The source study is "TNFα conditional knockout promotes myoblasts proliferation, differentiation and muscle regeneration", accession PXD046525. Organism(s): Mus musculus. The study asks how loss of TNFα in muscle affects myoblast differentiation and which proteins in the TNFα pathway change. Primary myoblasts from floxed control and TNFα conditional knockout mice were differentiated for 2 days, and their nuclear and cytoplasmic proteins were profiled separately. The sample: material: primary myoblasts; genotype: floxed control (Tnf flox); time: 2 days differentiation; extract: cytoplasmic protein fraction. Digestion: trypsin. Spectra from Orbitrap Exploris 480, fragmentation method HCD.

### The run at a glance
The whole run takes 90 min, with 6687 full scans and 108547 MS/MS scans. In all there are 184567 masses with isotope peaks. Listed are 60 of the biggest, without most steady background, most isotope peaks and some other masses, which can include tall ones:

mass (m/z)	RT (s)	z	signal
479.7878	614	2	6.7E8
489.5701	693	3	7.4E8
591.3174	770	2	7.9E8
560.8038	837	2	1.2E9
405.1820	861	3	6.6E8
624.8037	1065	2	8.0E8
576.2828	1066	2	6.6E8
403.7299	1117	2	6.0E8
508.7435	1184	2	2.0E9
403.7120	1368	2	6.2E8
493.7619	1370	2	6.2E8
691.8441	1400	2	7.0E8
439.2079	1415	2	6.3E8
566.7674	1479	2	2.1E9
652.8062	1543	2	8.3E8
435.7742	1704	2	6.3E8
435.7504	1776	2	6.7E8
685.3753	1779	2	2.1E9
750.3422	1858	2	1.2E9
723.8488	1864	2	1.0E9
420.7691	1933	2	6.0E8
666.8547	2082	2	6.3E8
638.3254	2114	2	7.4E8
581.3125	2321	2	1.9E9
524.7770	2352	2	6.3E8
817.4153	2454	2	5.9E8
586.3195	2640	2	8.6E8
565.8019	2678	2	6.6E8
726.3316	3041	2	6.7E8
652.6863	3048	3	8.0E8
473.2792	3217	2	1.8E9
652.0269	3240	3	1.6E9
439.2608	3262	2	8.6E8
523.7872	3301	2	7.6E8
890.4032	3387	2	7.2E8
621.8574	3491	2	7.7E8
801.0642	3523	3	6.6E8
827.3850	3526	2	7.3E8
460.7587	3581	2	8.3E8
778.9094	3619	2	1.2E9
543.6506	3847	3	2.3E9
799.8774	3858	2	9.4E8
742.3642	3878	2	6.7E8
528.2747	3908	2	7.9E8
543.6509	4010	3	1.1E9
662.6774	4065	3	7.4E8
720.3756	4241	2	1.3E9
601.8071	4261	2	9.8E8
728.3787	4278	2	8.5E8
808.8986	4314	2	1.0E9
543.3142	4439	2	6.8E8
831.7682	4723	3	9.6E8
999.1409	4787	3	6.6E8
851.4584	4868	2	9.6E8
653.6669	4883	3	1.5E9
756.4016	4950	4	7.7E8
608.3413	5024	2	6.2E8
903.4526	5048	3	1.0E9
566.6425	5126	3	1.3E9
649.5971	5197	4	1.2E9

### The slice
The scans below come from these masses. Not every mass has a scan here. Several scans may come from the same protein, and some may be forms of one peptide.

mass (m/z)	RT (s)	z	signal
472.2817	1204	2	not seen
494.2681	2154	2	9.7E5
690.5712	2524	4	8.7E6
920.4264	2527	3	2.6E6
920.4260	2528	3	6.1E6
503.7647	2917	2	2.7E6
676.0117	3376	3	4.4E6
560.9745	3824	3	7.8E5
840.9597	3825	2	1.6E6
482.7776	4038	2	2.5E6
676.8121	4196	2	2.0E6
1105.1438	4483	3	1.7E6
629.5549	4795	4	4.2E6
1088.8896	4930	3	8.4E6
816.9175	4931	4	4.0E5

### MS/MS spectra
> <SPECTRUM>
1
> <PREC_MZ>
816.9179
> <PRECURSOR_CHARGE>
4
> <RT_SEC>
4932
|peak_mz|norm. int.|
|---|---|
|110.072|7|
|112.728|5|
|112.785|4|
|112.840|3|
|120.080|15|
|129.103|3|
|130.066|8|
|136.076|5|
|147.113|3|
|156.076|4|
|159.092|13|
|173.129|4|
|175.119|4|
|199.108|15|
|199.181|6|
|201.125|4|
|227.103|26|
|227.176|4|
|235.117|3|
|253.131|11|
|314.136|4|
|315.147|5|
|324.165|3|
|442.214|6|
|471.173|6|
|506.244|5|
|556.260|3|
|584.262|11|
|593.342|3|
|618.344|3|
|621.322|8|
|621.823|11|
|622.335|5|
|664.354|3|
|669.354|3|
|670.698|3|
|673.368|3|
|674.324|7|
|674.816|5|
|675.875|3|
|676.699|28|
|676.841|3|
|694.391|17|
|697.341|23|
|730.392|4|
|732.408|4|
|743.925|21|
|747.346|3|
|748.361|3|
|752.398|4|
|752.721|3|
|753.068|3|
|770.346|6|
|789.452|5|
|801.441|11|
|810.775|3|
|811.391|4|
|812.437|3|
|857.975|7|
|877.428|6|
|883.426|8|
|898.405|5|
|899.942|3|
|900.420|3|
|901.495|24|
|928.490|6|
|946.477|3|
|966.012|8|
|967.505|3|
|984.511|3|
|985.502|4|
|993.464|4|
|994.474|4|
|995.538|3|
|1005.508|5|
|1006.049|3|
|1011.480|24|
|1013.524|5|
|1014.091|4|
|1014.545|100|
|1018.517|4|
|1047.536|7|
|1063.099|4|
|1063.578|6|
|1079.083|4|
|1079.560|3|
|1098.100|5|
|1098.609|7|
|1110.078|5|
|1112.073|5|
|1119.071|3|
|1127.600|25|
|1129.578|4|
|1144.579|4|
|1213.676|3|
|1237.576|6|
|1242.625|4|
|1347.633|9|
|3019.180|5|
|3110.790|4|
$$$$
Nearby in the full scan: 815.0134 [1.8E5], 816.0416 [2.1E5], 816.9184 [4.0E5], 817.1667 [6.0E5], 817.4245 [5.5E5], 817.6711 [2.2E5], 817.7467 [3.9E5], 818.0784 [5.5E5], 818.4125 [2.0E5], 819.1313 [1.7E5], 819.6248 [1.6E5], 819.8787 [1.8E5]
Best hit: IPEDEIWQPEPESLDVPARPITSTFLER
Confidence: near certain
Next best: -
From: Amine oxidase [flavin-containing] B (Maob, Q8BW75)
Fragment ions:
1014.545	y18++
676.699	y18+++
227.103	PE internal
1127.600	y20++
1011.480	b8
901.495	y16++
697.341	b6
743.925	y13++
694.391	y12++
120.080	F immonium
199.108	PE-CO internal
159.092	W immonium
584.262	b5
801.441	y14++
883.426	b7
966.012	y17++
857.975	y15++
1237.576	b10
1063.578	y9
471.173	PEDE internal
315.147	WQ internal
201.125	SL internal
175.119	y1
314.136	PES internal
994.474	b8-H2O 13C
752.398	y6
173.129	SL-CO internal
993.464	b8-H2O
1119.071	y20-NH3++
556.260	a5

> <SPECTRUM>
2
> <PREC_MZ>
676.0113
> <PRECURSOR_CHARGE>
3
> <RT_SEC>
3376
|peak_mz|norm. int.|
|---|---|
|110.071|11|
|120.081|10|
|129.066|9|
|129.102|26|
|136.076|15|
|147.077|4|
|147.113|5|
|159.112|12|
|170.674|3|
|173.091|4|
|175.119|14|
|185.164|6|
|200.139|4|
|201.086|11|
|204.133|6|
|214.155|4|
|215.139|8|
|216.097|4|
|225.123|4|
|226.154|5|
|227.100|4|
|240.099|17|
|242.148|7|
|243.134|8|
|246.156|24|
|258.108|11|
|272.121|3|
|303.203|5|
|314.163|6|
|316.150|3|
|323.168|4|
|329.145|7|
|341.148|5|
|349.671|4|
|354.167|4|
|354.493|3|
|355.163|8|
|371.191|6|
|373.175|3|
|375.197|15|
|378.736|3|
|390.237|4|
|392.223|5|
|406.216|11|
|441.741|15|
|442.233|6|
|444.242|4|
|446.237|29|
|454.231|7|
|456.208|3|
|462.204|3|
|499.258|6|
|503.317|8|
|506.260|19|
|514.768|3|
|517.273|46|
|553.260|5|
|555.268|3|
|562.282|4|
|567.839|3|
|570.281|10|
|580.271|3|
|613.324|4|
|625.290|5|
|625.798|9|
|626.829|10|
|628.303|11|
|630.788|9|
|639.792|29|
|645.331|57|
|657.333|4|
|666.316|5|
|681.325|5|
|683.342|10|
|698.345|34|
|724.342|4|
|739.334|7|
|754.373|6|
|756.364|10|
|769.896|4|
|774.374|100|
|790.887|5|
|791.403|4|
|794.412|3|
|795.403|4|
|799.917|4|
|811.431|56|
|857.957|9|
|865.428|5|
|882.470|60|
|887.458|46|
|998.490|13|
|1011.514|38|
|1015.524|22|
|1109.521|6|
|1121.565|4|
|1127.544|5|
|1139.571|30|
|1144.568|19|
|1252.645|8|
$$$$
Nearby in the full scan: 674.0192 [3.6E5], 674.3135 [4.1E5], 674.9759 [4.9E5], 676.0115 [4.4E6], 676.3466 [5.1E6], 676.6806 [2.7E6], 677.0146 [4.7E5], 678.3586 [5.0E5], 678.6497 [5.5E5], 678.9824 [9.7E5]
Best hit: KPQETNLAEQLEQAAEAR
Confidence: near certain
Next best: -
From: ubiquitinyl hydrolase 1 (Usp28, Q8BZ53)
Fragment ions:
774.374	y7
882.470	b8
645.331	y6
811.431	b7
887.458	y8
517.273	y5
1011.514	b9
698.345	b6
1139.571	b10
446.237	y4
246.156	y2
1015.524	y9
506.260	b9++
1144.568	y10
240.099	QE-H2O internal
375.197	y3
441.741	b8++
175.119	y1
998.490	y9-NH3
258.108	QE internal
406.216	b7++
201.086	AE internal
628.303	y6-NH3
570.281	b10++
626.829	b11++
756.364	y7-H2O
355.163	PQE internal
1252.645	b11
215.139	LE-CO internal
243.134	LE internal
242.148	QL internal
329.145	AEQ internal
442.233	LAEQ internal
499.258	y5-H2O
371.191	EQL internal
314.163	y6-H2O++
1127.544	y10-NH3
790.887	b14++
681.325	b6-NH3
226.154	b2
865.428	b8-NH3
214.155	QL-CO internal
1121.565	b10-H2O
225.123	LE-H2O internal
216.097	TN internal
173.091	AE-CO internal
349.671	b6++
323.168	y6++
794.412	b7-NH3
456.208	PQET internal

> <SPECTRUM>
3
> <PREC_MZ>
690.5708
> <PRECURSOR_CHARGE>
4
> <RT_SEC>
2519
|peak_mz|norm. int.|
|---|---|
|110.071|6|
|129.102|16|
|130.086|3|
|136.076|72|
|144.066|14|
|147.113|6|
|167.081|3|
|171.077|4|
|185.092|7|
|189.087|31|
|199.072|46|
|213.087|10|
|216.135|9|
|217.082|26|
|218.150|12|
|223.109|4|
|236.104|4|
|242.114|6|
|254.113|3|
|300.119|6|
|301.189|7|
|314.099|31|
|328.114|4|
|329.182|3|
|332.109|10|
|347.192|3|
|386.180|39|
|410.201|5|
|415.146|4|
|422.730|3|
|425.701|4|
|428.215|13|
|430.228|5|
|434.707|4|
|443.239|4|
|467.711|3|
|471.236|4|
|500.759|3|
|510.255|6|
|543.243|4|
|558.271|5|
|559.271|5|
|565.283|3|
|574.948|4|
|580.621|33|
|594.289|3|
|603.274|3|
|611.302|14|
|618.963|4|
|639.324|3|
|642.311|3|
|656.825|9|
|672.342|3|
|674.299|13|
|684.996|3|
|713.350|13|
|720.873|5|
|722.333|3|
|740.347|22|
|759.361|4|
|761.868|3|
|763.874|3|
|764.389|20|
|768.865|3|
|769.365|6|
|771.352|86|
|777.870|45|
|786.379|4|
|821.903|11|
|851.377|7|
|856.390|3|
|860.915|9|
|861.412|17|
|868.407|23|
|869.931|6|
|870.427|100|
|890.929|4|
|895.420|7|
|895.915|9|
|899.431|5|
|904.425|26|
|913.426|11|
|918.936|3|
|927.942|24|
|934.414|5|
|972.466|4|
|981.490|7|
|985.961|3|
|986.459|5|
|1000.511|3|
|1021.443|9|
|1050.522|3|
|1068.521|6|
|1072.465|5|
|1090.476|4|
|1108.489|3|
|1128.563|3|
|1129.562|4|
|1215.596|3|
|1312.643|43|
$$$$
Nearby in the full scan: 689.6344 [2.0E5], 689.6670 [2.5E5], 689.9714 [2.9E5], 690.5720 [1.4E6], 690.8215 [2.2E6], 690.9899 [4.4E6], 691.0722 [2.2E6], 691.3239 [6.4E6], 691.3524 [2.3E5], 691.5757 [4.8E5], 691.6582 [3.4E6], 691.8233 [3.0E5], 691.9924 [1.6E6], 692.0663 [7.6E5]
Best hit: GLYHSVEWRPAEEPSSYPDEEGPK
Confidence: near certain
Next best: -
From: Procollagen galactosyltransferase 1 (Colgalt1, Q8K297)
Fragment ions:
771.352	y7
136.076	Y immonium
777.870	b13++
386.180	y7++
904.425	b16-H2O++
861.412	b15-NH3++
129.102	y1-H2O
674.299	y6
713.350	b12++
913.426	b16++
1021.443	y9
860.915	b15-H2O++
301.189	y3
110.071	H immonium
147.113	y1
769.365	b13-NH3++
559.271	y5
430.228	y4
986.459	b17-NH3++
558.271	b5
934.414	y8
786.379	b7
1090.476	y10-H2O
972.466	b8
471.236	b4
443.239	a4
1129.562	b9 13C
768.865	b13-H2O++
985.961	b17-H2O++
603.274	y11++
467.711	y8++
1128.563	b9
130.086	y1-NH3
1108.489	y10
639.324	b6-H2O
Probably mixed in: DTDPDSKPFSLQETYEAK [z=3] - b2 217.082, y2 218.150, b3 332.109, y3 347.192, y4 510.255, y5 611.302, y6 740.347, y7 868.407, y8 981.490, y9 1068.521, y10 1215.596, y11 1312.643

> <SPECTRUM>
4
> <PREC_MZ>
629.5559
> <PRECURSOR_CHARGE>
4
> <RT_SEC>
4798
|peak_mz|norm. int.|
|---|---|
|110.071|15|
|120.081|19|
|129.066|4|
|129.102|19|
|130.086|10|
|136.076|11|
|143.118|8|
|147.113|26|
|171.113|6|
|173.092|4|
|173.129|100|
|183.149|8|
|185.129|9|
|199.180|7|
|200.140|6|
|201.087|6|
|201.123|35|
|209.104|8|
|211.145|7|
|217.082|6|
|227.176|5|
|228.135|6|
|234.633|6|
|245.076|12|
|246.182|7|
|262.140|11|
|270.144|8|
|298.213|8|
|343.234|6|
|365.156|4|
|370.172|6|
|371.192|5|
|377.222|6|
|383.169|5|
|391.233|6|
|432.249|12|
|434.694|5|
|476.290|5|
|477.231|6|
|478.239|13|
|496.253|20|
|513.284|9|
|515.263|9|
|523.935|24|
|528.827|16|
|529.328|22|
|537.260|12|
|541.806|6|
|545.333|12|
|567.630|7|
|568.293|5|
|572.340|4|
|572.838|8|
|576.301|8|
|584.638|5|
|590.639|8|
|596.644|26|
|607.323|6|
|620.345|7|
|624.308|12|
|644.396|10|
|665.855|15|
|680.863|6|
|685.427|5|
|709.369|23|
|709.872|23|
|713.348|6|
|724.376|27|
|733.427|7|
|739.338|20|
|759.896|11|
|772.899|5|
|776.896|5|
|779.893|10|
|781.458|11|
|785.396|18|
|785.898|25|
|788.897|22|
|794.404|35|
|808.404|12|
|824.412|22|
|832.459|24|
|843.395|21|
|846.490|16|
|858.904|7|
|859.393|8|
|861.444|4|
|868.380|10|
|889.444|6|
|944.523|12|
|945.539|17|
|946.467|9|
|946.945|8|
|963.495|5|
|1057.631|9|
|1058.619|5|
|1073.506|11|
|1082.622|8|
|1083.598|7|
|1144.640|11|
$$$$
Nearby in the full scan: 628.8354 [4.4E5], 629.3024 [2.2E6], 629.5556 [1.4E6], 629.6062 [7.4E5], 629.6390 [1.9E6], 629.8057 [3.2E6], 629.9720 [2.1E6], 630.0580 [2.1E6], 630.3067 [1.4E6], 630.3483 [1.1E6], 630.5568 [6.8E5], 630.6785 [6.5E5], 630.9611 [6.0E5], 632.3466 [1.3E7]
Best hit: AHSSLQDEAESFMHVQLEVMVK
Confidence: near certain
Next best: -
From: Procollagen galactosyltransferase 1 (Colgalt1, Q8K297)
Fragment ions:
724.376	y12++
147.113	y1
824.412	y14++
788.897	y13++
739.338	b7
496.253	b5
120.081	F immonium
129.102	y1-H2O
945.539	y8
110.071	H immonium
478.239	b5-H2O
624.308	b6
868.380	b8
130.086	y1-NH3
779.893	y13-H2O++
209.104	b2
946.945	b17-H2O++
246.182	y2
541.806	y9++
607.323	y10++
377.222	y3
370.172	b7++
680.863	y11++
371.192	QLE internal
383.169	b4
476.290	y4
434.694	b8++
365.156	b4-H2O

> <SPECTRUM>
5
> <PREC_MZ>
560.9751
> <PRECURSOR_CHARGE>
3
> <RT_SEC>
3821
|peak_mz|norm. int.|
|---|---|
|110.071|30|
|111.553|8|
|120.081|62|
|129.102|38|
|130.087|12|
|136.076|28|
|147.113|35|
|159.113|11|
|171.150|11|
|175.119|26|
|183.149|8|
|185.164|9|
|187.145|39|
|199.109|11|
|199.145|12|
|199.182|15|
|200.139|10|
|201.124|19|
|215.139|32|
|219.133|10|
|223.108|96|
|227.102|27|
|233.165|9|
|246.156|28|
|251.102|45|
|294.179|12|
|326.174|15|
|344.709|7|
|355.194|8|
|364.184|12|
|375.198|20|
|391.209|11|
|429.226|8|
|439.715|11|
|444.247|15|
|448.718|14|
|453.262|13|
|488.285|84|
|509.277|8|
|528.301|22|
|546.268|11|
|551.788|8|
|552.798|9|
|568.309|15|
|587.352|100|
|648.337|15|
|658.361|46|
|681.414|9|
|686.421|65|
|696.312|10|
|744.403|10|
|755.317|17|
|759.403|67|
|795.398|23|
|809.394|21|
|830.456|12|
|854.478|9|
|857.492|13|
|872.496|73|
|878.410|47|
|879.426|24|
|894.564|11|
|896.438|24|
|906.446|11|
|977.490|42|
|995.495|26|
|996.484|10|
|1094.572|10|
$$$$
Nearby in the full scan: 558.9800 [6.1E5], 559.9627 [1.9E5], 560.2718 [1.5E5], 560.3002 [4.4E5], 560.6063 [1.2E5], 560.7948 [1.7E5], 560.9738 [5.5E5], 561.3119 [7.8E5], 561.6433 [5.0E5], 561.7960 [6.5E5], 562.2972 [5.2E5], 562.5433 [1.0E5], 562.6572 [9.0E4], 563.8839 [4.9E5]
Best hit: LLHDC(cam)GLSVVVLEAR
Confidence: near certain
Next best: -
From: Amine oxidase [flavin-containing] B (Maob, Q8BW75)
Fragment ions:
587.352	y5
488.285	y4
686.421	y6
878.410	b8-H2O
977.490	b9-H2O
110.071	H immonium
246.156	y2
175.119	y1
995.495	b9
896.438	b8
809.394	b7
375.198	y3
199.182	a2
448.718	b8++
294.179	y5++
439.715	b8-H2O++
1094.572	b10
696.312	b6

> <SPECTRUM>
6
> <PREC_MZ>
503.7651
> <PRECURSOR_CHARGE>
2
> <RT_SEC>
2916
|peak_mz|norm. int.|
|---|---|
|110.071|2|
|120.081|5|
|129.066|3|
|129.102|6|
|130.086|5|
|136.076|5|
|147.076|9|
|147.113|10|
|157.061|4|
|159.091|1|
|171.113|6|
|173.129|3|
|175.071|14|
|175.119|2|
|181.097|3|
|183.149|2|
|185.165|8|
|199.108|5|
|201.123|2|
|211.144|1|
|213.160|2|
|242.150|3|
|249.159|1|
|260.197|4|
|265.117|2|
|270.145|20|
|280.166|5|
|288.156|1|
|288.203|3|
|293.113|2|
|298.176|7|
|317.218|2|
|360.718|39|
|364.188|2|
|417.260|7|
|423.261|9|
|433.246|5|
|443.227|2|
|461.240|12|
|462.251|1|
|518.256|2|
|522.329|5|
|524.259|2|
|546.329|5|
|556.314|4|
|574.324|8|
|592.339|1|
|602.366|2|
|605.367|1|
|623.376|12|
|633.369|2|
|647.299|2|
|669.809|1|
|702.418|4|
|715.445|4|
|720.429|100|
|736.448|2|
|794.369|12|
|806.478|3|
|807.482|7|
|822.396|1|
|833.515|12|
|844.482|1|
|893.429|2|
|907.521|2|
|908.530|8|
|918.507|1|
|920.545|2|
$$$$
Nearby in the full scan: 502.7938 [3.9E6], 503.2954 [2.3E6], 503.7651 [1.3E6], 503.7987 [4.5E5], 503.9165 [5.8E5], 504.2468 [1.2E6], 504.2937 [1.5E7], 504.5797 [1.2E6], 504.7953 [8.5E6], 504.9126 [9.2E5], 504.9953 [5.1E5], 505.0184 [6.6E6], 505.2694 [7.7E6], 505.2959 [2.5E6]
Best hit: LVFEDDLR
Confidence: very likely
Next best: -
From: Procollagen galactosyltransferase 1 (Colgalt1, Q8K297)
Fragment ions:
794.369	y6
185.165	a2
120.081	F immonium
288.203	y2
213.160	b2
647.299	y5
893.429	y7
175.119	y1
518.256	y4

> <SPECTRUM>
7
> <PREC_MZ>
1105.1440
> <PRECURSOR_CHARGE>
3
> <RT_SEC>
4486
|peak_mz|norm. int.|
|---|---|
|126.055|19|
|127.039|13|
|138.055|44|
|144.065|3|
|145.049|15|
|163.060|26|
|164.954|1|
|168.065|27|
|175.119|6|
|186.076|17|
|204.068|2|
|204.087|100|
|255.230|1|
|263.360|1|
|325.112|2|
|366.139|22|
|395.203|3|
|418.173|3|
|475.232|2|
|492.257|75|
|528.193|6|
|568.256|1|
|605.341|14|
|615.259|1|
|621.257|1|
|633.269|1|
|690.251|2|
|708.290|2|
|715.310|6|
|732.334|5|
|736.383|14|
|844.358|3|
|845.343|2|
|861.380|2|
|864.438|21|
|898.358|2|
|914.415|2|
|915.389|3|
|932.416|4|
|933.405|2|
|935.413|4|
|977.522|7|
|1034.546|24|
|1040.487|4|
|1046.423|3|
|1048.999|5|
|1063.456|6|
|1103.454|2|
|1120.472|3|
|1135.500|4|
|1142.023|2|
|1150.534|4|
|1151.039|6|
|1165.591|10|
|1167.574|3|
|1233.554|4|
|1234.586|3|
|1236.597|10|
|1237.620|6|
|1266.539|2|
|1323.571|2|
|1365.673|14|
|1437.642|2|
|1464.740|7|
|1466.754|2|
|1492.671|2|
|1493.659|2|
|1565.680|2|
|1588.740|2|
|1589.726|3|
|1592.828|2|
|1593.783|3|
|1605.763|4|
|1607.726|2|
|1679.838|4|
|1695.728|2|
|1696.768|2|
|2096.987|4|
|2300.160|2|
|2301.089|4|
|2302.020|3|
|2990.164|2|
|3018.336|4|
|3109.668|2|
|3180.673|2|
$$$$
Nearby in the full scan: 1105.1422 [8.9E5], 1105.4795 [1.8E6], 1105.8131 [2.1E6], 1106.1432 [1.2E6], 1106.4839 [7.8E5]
Best hit: AMN(HexNAc2Hex5)TSQVEAMGIQMLPGYR
Confidence: very likely
Next best: -
From: Procollagen galactosyltransferase 1 (Colgalt1, Q8K297)
Fragment ions:
204.087	ox HexNAc
492.257	y4
138.055	ox HexNAc fragment
168.065	ox HexNAc-2H2O
1034.546	y9
366.139	ox HexHexNAc
864.438	y7
186.076	ox HexNAc-H2O
736.383	y6
1365.673	y12
605.341	y5
1165.591	y10
1464.740	y13
977.522	y8
1063.456	b10
715.310	b7-NH3
528.193	ox Hex2HexNAc
1151.039	Y1++ 13C
175.119	y1
732.334	b7
1048.999	Y0++
1605.763	b15
2096.987	Y0
1679.838	y15
1233.554	b12
932.416	b9
1150.534	Y1++
915.389	b9-NH3
1120.472	b11
144.065	ox HexNAc fragment
418.173	b4
844.358	b8-NH3
395.203	y3
1046.423	b10-NH3
1588.740	b15-NH3
861.380	b8
1492.671	b14
475.232	y4-NH3
914.415	b9-H2O
1103.454	b11-NH3
633.269	b6
615.259	b6-H2O

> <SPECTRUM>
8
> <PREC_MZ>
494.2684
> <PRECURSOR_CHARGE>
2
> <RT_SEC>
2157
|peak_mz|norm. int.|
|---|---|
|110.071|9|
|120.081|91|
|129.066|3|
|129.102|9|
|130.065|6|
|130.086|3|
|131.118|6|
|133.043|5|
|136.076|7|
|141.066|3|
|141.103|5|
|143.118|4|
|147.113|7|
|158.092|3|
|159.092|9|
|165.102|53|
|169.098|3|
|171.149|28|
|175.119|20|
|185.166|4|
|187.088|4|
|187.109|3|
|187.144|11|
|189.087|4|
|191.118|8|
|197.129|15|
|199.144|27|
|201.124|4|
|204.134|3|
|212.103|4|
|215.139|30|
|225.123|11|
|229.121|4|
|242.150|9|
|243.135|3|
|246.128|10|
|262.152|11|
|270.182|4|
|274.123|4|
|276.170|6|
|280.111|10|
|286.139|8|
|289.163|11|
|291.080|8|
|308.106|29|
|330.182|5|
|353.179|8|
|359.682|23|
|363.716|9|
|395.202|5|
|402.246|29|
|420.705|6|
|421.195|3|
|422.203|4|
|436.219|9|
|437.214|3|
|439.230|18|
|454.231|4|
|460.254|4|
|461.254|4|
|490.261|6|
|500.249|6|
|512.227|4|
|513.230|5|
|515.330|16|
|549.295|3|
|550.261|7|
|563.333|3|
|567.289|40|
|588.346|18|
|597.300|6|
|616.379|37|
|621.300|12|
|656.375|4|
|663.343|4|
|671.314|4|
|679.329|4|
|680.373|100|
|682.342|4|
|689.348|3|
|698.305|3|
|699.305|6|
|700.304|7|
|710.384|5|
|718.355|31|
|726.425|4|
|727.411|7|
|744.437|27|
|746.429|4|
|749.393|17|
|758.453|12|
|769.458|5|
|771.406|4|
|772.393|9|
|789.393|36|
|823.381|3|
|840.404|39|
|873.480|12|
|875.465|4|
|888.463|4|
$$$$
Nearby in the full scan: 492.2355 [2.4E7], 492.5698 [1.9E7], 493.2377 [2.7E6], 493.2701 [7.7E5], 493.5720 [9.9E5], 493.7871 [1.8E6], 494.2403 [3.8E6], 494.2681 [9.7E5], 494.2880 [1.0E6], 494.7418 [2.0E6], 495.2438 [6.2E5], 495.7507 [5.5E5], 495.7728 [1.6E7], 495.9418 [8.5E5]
Best hit: VVAPMLDSR
Confidence: near certain
Next best: -
From: Procollagen galactosyltransferase 1 (Colgalt1, Q8K297)
Fragment ions:
789.393	y7
718.355	y6
171.149	a2
199.144	b2
359.682	y6++
175.119	y1
621.300	y5
262.152	y2
436.219	y8-NH3++
490.261	y4
395.202	y7++
270.182	b3
888.463	y8
158.092	y1-NH3

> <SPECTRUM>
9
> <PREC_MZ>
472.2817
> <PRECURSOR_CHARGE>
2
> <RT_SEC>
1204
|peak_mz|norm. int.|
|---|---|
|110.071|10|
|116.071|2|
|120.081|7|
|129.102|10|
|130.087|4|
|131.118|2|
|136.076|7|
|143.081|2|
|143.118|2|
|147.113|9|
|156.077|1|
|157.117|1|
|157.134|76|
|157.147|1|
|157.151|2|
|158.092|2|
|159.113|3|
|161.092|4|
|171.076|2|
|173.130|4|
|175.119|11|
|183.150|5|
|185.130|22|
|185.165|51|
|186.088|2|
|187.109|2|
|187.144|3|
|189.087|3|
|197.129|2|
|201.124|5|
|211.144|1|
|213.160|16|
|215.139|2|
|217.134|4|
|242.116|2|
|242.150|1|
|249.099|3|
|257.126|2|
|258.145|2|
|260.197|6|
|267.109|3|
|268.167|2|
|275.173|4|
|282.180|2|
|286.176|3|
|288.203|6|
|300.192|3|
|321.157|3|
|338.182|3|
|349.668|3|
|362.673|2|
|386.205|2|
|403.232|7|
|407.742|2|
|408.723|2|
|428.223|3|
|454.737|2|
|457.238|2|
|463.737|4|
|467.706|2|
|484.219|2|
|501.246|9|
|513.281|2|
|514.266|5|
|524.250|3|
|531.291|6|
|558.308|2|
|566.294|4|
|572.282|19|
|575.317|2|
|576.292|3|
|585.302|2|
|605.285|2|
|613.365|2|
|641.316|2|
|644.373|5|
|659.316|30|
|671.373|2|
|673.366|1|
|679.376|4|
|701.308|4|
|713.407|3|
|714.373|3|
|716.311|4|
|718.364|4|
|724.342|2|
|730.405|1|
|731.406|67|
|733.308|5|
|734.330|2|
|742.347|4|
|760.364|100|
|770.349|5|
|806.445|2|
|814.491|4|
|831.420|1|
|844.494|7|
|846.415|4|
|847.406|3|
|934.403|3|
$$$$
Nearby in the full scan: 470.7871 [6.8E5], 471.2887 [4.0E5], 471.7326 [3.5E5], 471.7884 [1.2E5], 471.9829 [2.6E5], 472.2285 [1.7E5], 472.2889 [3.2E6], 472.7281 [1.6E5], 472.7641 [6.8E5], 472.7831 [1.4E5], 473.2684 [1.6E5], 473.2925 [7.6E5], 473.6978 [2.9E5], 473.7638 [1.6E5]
Best hit: VISLQGAQK
Confidence: near certain
Next best: -
From: Procollagen galactosyltransferase 1 (Colgalt1, Q8K297)
Fragment ions:
731.406	y7
185.165	a2
213.160	b2
129.102	y1-H2O
147.113	y1
403.232	y4
844.494	y8
531.291	y5
644.373	y6
514.266	y5-NH3
130.087	y1-NH3
275.173	y2
300.192	b3
714.373	y7-NH3
258.145	y2-NH3
257.126	QGA internal
282.180	b3-H2O
386.205	y4-NH3

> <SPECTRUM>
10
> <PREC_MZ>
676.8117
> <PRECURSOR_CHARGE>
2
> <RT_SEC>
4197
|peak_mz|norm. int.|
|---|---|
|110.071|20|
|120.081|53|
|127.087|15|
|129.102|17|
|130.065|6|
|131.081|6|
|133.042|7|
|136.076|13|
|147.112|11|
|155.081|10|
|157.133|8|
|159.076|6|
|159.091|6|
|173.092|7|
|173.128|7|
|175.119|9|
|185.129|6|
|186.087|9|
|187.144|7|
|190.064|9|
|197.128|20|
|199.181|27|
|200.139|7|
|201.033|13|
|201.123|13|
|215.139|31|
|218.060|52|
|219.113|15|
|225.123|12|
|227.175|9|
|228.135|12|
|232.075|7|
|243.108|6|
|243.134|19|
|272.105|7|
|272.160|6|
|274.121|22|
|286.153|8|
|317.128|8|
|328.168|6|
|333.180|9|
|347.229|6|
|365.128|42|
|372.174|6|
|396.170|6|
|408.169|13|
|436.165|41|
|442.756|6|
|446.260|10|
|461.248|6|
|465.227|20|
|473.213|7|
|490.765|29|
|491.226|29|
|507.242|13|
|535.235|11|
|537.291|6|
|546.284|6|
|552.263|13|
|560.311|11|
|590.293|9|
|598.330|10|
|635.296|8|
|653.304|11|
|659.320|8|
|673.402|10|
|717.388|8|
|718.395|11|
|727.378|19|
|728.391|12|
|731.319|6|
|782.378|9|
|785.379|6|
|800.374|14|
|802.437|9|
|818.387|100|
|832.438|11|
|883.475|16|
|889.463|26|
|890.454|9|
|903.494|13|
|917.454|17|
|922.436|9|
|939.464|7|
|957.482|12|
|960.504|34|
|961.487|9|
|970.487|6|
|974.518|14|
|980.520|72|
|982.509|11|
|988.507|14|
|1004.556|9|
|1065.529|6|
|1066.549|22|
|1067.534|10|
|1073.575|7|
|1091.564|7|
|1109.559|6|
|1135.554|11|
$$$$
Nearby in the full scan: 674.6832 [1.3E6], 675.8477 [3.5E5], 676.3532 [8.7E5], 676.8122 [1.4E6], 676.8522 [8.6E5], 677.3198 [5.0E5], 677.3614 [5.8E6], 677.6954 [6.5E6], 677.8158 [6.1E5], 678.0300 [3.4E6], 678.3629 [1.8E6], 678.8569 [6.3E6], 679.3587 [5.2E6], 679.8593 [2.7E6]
Best hit: GC(cam)FAVPMVHSTF
Confidence: near certain
Next best: -
From: Procollagen galactosyltransferase 1 (Colgalt1, Q8K297)
Fragment ions:
818.387	y7
120.081	F immonium
218.060	b2
365.128	b3
436.165	b4
491.226	y4
465.227	PMVH internal
110.071	H immonium
917.454	y8
800.374	y7-H2O
408.169	a4
507.242	a5
552.263	PMVHS internal
1135.554	y10
535.235	b5
653.304	PMVHST internal
190.064	a2
590.293	y5
473.213	y4-H2O
133.042	C(cam) immonium
328.168	VPM internal
970.487	y9-H2O

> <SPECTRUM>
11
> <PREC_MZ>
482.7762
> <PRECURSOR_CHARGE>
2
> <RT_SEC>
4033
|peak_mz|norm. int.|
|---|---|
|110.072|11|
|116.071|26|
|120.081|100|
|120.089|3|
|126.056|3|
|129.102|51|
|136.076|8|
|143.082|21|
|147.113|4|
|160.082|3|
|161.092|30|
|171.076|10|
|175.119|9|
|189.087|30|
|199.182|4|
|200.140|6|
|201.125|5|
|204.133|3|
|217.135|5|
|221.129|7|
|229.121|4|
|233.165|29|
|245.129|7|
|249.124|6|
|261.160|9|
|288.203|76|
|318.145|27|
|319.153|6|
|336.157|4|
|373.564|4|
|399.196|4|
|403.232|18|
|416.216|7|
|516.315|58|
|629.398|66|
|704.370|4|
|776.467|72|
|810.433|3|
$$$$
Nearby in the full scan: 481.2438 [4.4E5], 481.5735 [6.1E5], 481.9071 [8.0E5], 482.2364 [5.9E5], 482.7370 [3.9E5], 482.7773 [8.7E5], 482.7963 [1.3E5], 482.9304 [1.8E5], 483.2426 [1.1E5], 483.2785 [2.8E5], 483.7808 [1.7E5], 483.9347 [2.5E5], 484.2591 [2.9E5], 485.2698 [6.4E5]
Best hit: STFLIDLR
Confidence: near certain
Next best: -
From: Procollagen galactosyltransferase 1 (Colgalt1, Q8K297) (or a close relative)
Fragment ions:
120.081	F immonium
288.203	y2
776.467	y6
629.398	y5
516.315	y4
189.087	b2
161.092	a2
233.165	FL-CO internal
318.145	b3-H2O
403.232	y3
171.076	b2-H2O
261.160	FL internal
175.119	y1
221.129	TF-CO internal
249.124	TF internal
336.157	b3

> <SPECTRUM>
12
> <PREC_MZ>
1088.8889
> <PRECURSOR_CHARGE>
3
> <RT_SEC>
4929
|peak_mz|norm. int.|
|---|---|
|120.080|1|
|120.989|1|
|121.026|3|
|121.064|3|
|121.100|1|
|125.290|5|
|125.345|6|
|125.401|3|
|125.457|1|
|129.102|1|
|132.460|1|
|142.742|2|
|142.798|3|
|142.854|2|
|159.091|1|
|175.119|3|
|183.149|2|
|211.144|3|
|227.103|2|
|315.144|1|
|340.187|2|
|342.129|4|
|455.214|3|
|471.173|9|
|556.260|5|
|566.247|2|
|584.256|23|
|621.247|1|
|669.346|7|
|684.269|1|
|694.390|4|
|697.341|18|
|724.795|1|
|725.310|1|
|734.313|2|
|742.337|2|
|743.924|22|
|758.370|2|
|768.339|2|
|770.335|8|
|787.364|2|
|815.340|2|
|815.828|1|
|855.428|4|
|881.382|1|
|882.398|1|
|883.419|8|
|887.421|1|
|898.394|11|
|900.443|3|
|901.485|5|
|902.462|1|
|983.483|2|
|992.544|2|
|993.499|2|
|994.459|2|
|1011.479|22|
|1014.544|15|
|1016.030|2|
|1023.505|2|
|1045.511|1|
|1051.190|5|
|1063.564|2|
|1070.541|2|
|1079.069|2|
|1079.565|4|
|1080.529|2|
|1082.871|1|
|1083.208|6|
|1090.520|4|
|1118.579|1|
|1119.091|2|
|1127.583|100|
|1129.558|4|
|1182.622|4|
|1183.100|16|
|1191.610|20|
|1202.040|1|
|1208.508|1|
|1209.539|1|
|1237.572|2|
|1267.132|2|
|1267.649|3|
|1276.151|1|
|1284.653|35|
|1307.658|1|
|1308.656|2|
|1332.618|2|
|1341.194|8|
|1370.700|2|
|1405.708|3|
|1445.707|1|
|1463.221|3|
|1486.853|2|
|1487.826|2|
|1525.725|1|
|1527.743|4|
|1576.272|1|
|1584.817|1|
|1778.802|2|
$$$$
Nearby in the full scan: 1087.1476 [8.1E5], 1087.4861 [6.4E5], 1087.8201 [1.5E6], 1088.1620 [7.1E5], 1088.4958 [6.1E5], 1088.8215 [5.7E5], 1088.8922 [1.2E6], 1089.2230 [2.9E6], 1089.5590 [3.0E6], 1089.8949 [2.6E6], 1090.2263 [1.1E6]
Same neutral mass as scan 1, in a different charge state and at about the same time. Shared peaks include that scan's b10, y1, y9, y12++, y13++, y16++, y18++ and y20++.
Best hit: IPEDEIWQPEPESLDVPARPITSTFLER
Confidence: near certain
Next best: -
From: Amine oxidase [flavin-containing] B (Maob, Q8BW75)
Fragment ions:
1127.583	y20++
1284.653	y22++
584.256	b5
1011.479	b8
743.924	y13++
1191.610	y21++
697.341	b6
1183.100	y21-NH3++
1014.544	y18++
471.173	PEDE internal
1341.194	y23++
770.335	PEDEIW internal
883.419	b7
669.346	a6
1083.208	p-NH3+++
1051.190	y27+++
901.485	y16++
556.260	a5
1079.565	y19++ 13C
342.129	PED internal
1090.520	b9-H2O
694.390	y12++
1182.622	y21-H2O++
855.428	a7
1527.743	y26++
175.119	y1
211.144	b2
1463.221	y25++
455.214	b4
1405.708	y24++
183.149	a2
983.483	a8
566.247	b5-H2O
1486.853	y13
1079.069	y19++
227.103	PE internal
1119.091	y20-NH3++
340.187	b3
1237.572	b10
994.459	b8-NH3
1063.564	y9
1778.802	b15
1070.541	y19-NH3++
315.144	WQ internal
1082.871	p-H2O+++
120.080	F immonium
159.091	W immonium
1576.272	y27++
1118.579	y20-H2O++
1584.817	y14-NH3
1276.151	y22-NH3++

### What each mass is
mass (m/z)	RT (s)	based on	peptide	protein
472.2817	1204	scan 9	VISLQGAQK	Colgalt1
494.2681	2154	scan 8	VVAPMLDSR	Colgalt1
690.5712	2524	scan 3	GLYHSVEWRPAEEPSSYPDEEGPK	Colgalt1
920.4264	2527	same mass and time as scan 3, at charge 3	GLYHSVEWRPAEEPSSYPDEEGPK	Colgalt1
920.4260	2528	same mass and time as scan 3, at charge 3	GLYHSVEWRPAEEPSSYPDEEGPK	Colgalt1
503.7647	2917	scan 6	LVFEDDLR	Colgalt1
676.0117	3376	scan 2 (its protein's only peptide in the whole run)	KPQETNLAEQLEQAAEAR	Usp28 (rests on one peptide)
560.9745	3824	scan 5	LLHDC(cam)GLSVVVLEAR	Maob
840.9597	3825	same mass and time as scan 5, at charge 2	LLHDC(cam)GLSVVVLEAR	Maob
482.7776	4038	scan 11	STFLIDLR	Colgalt1 (or a close relative)
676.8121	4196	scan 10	GC(cam)FAVPMVHSTF	Colgalt1
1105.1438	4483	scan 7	AMN(HexNAc2Hex5)TSQVEAMGIQMLPGYR	Colgalt1
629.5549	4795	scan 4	AHSSLQDEAESFMHVQLEVMVK	Colgalt1
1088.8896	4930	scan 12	IPEDEIWQPEPESLDVPARPITSTFLER	Maob
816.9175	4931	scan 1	IPEDEIWQPEPESLDVPARPITSTFLER	Maob

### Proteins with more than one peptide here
- Scans 1, 5 and 12: 2 peptides of Amine oxidase [flavin-containing] B (Maob, Q8BW75). These scans cover residues 22-36 and 457-484 of its 520 residues.
- Scans 3, 4, 6, 7, 8, 9, 10 and 11: 8 peptides of Procollagen galactosyltransferase 1 (Colgalt1, Q8K297). These scans cover residues 105-128, 182-190, 222-238, 292-313, 374-392, 427-434 and 495-503 of its 617 residues. 1 of the peptides could also come from a close relative.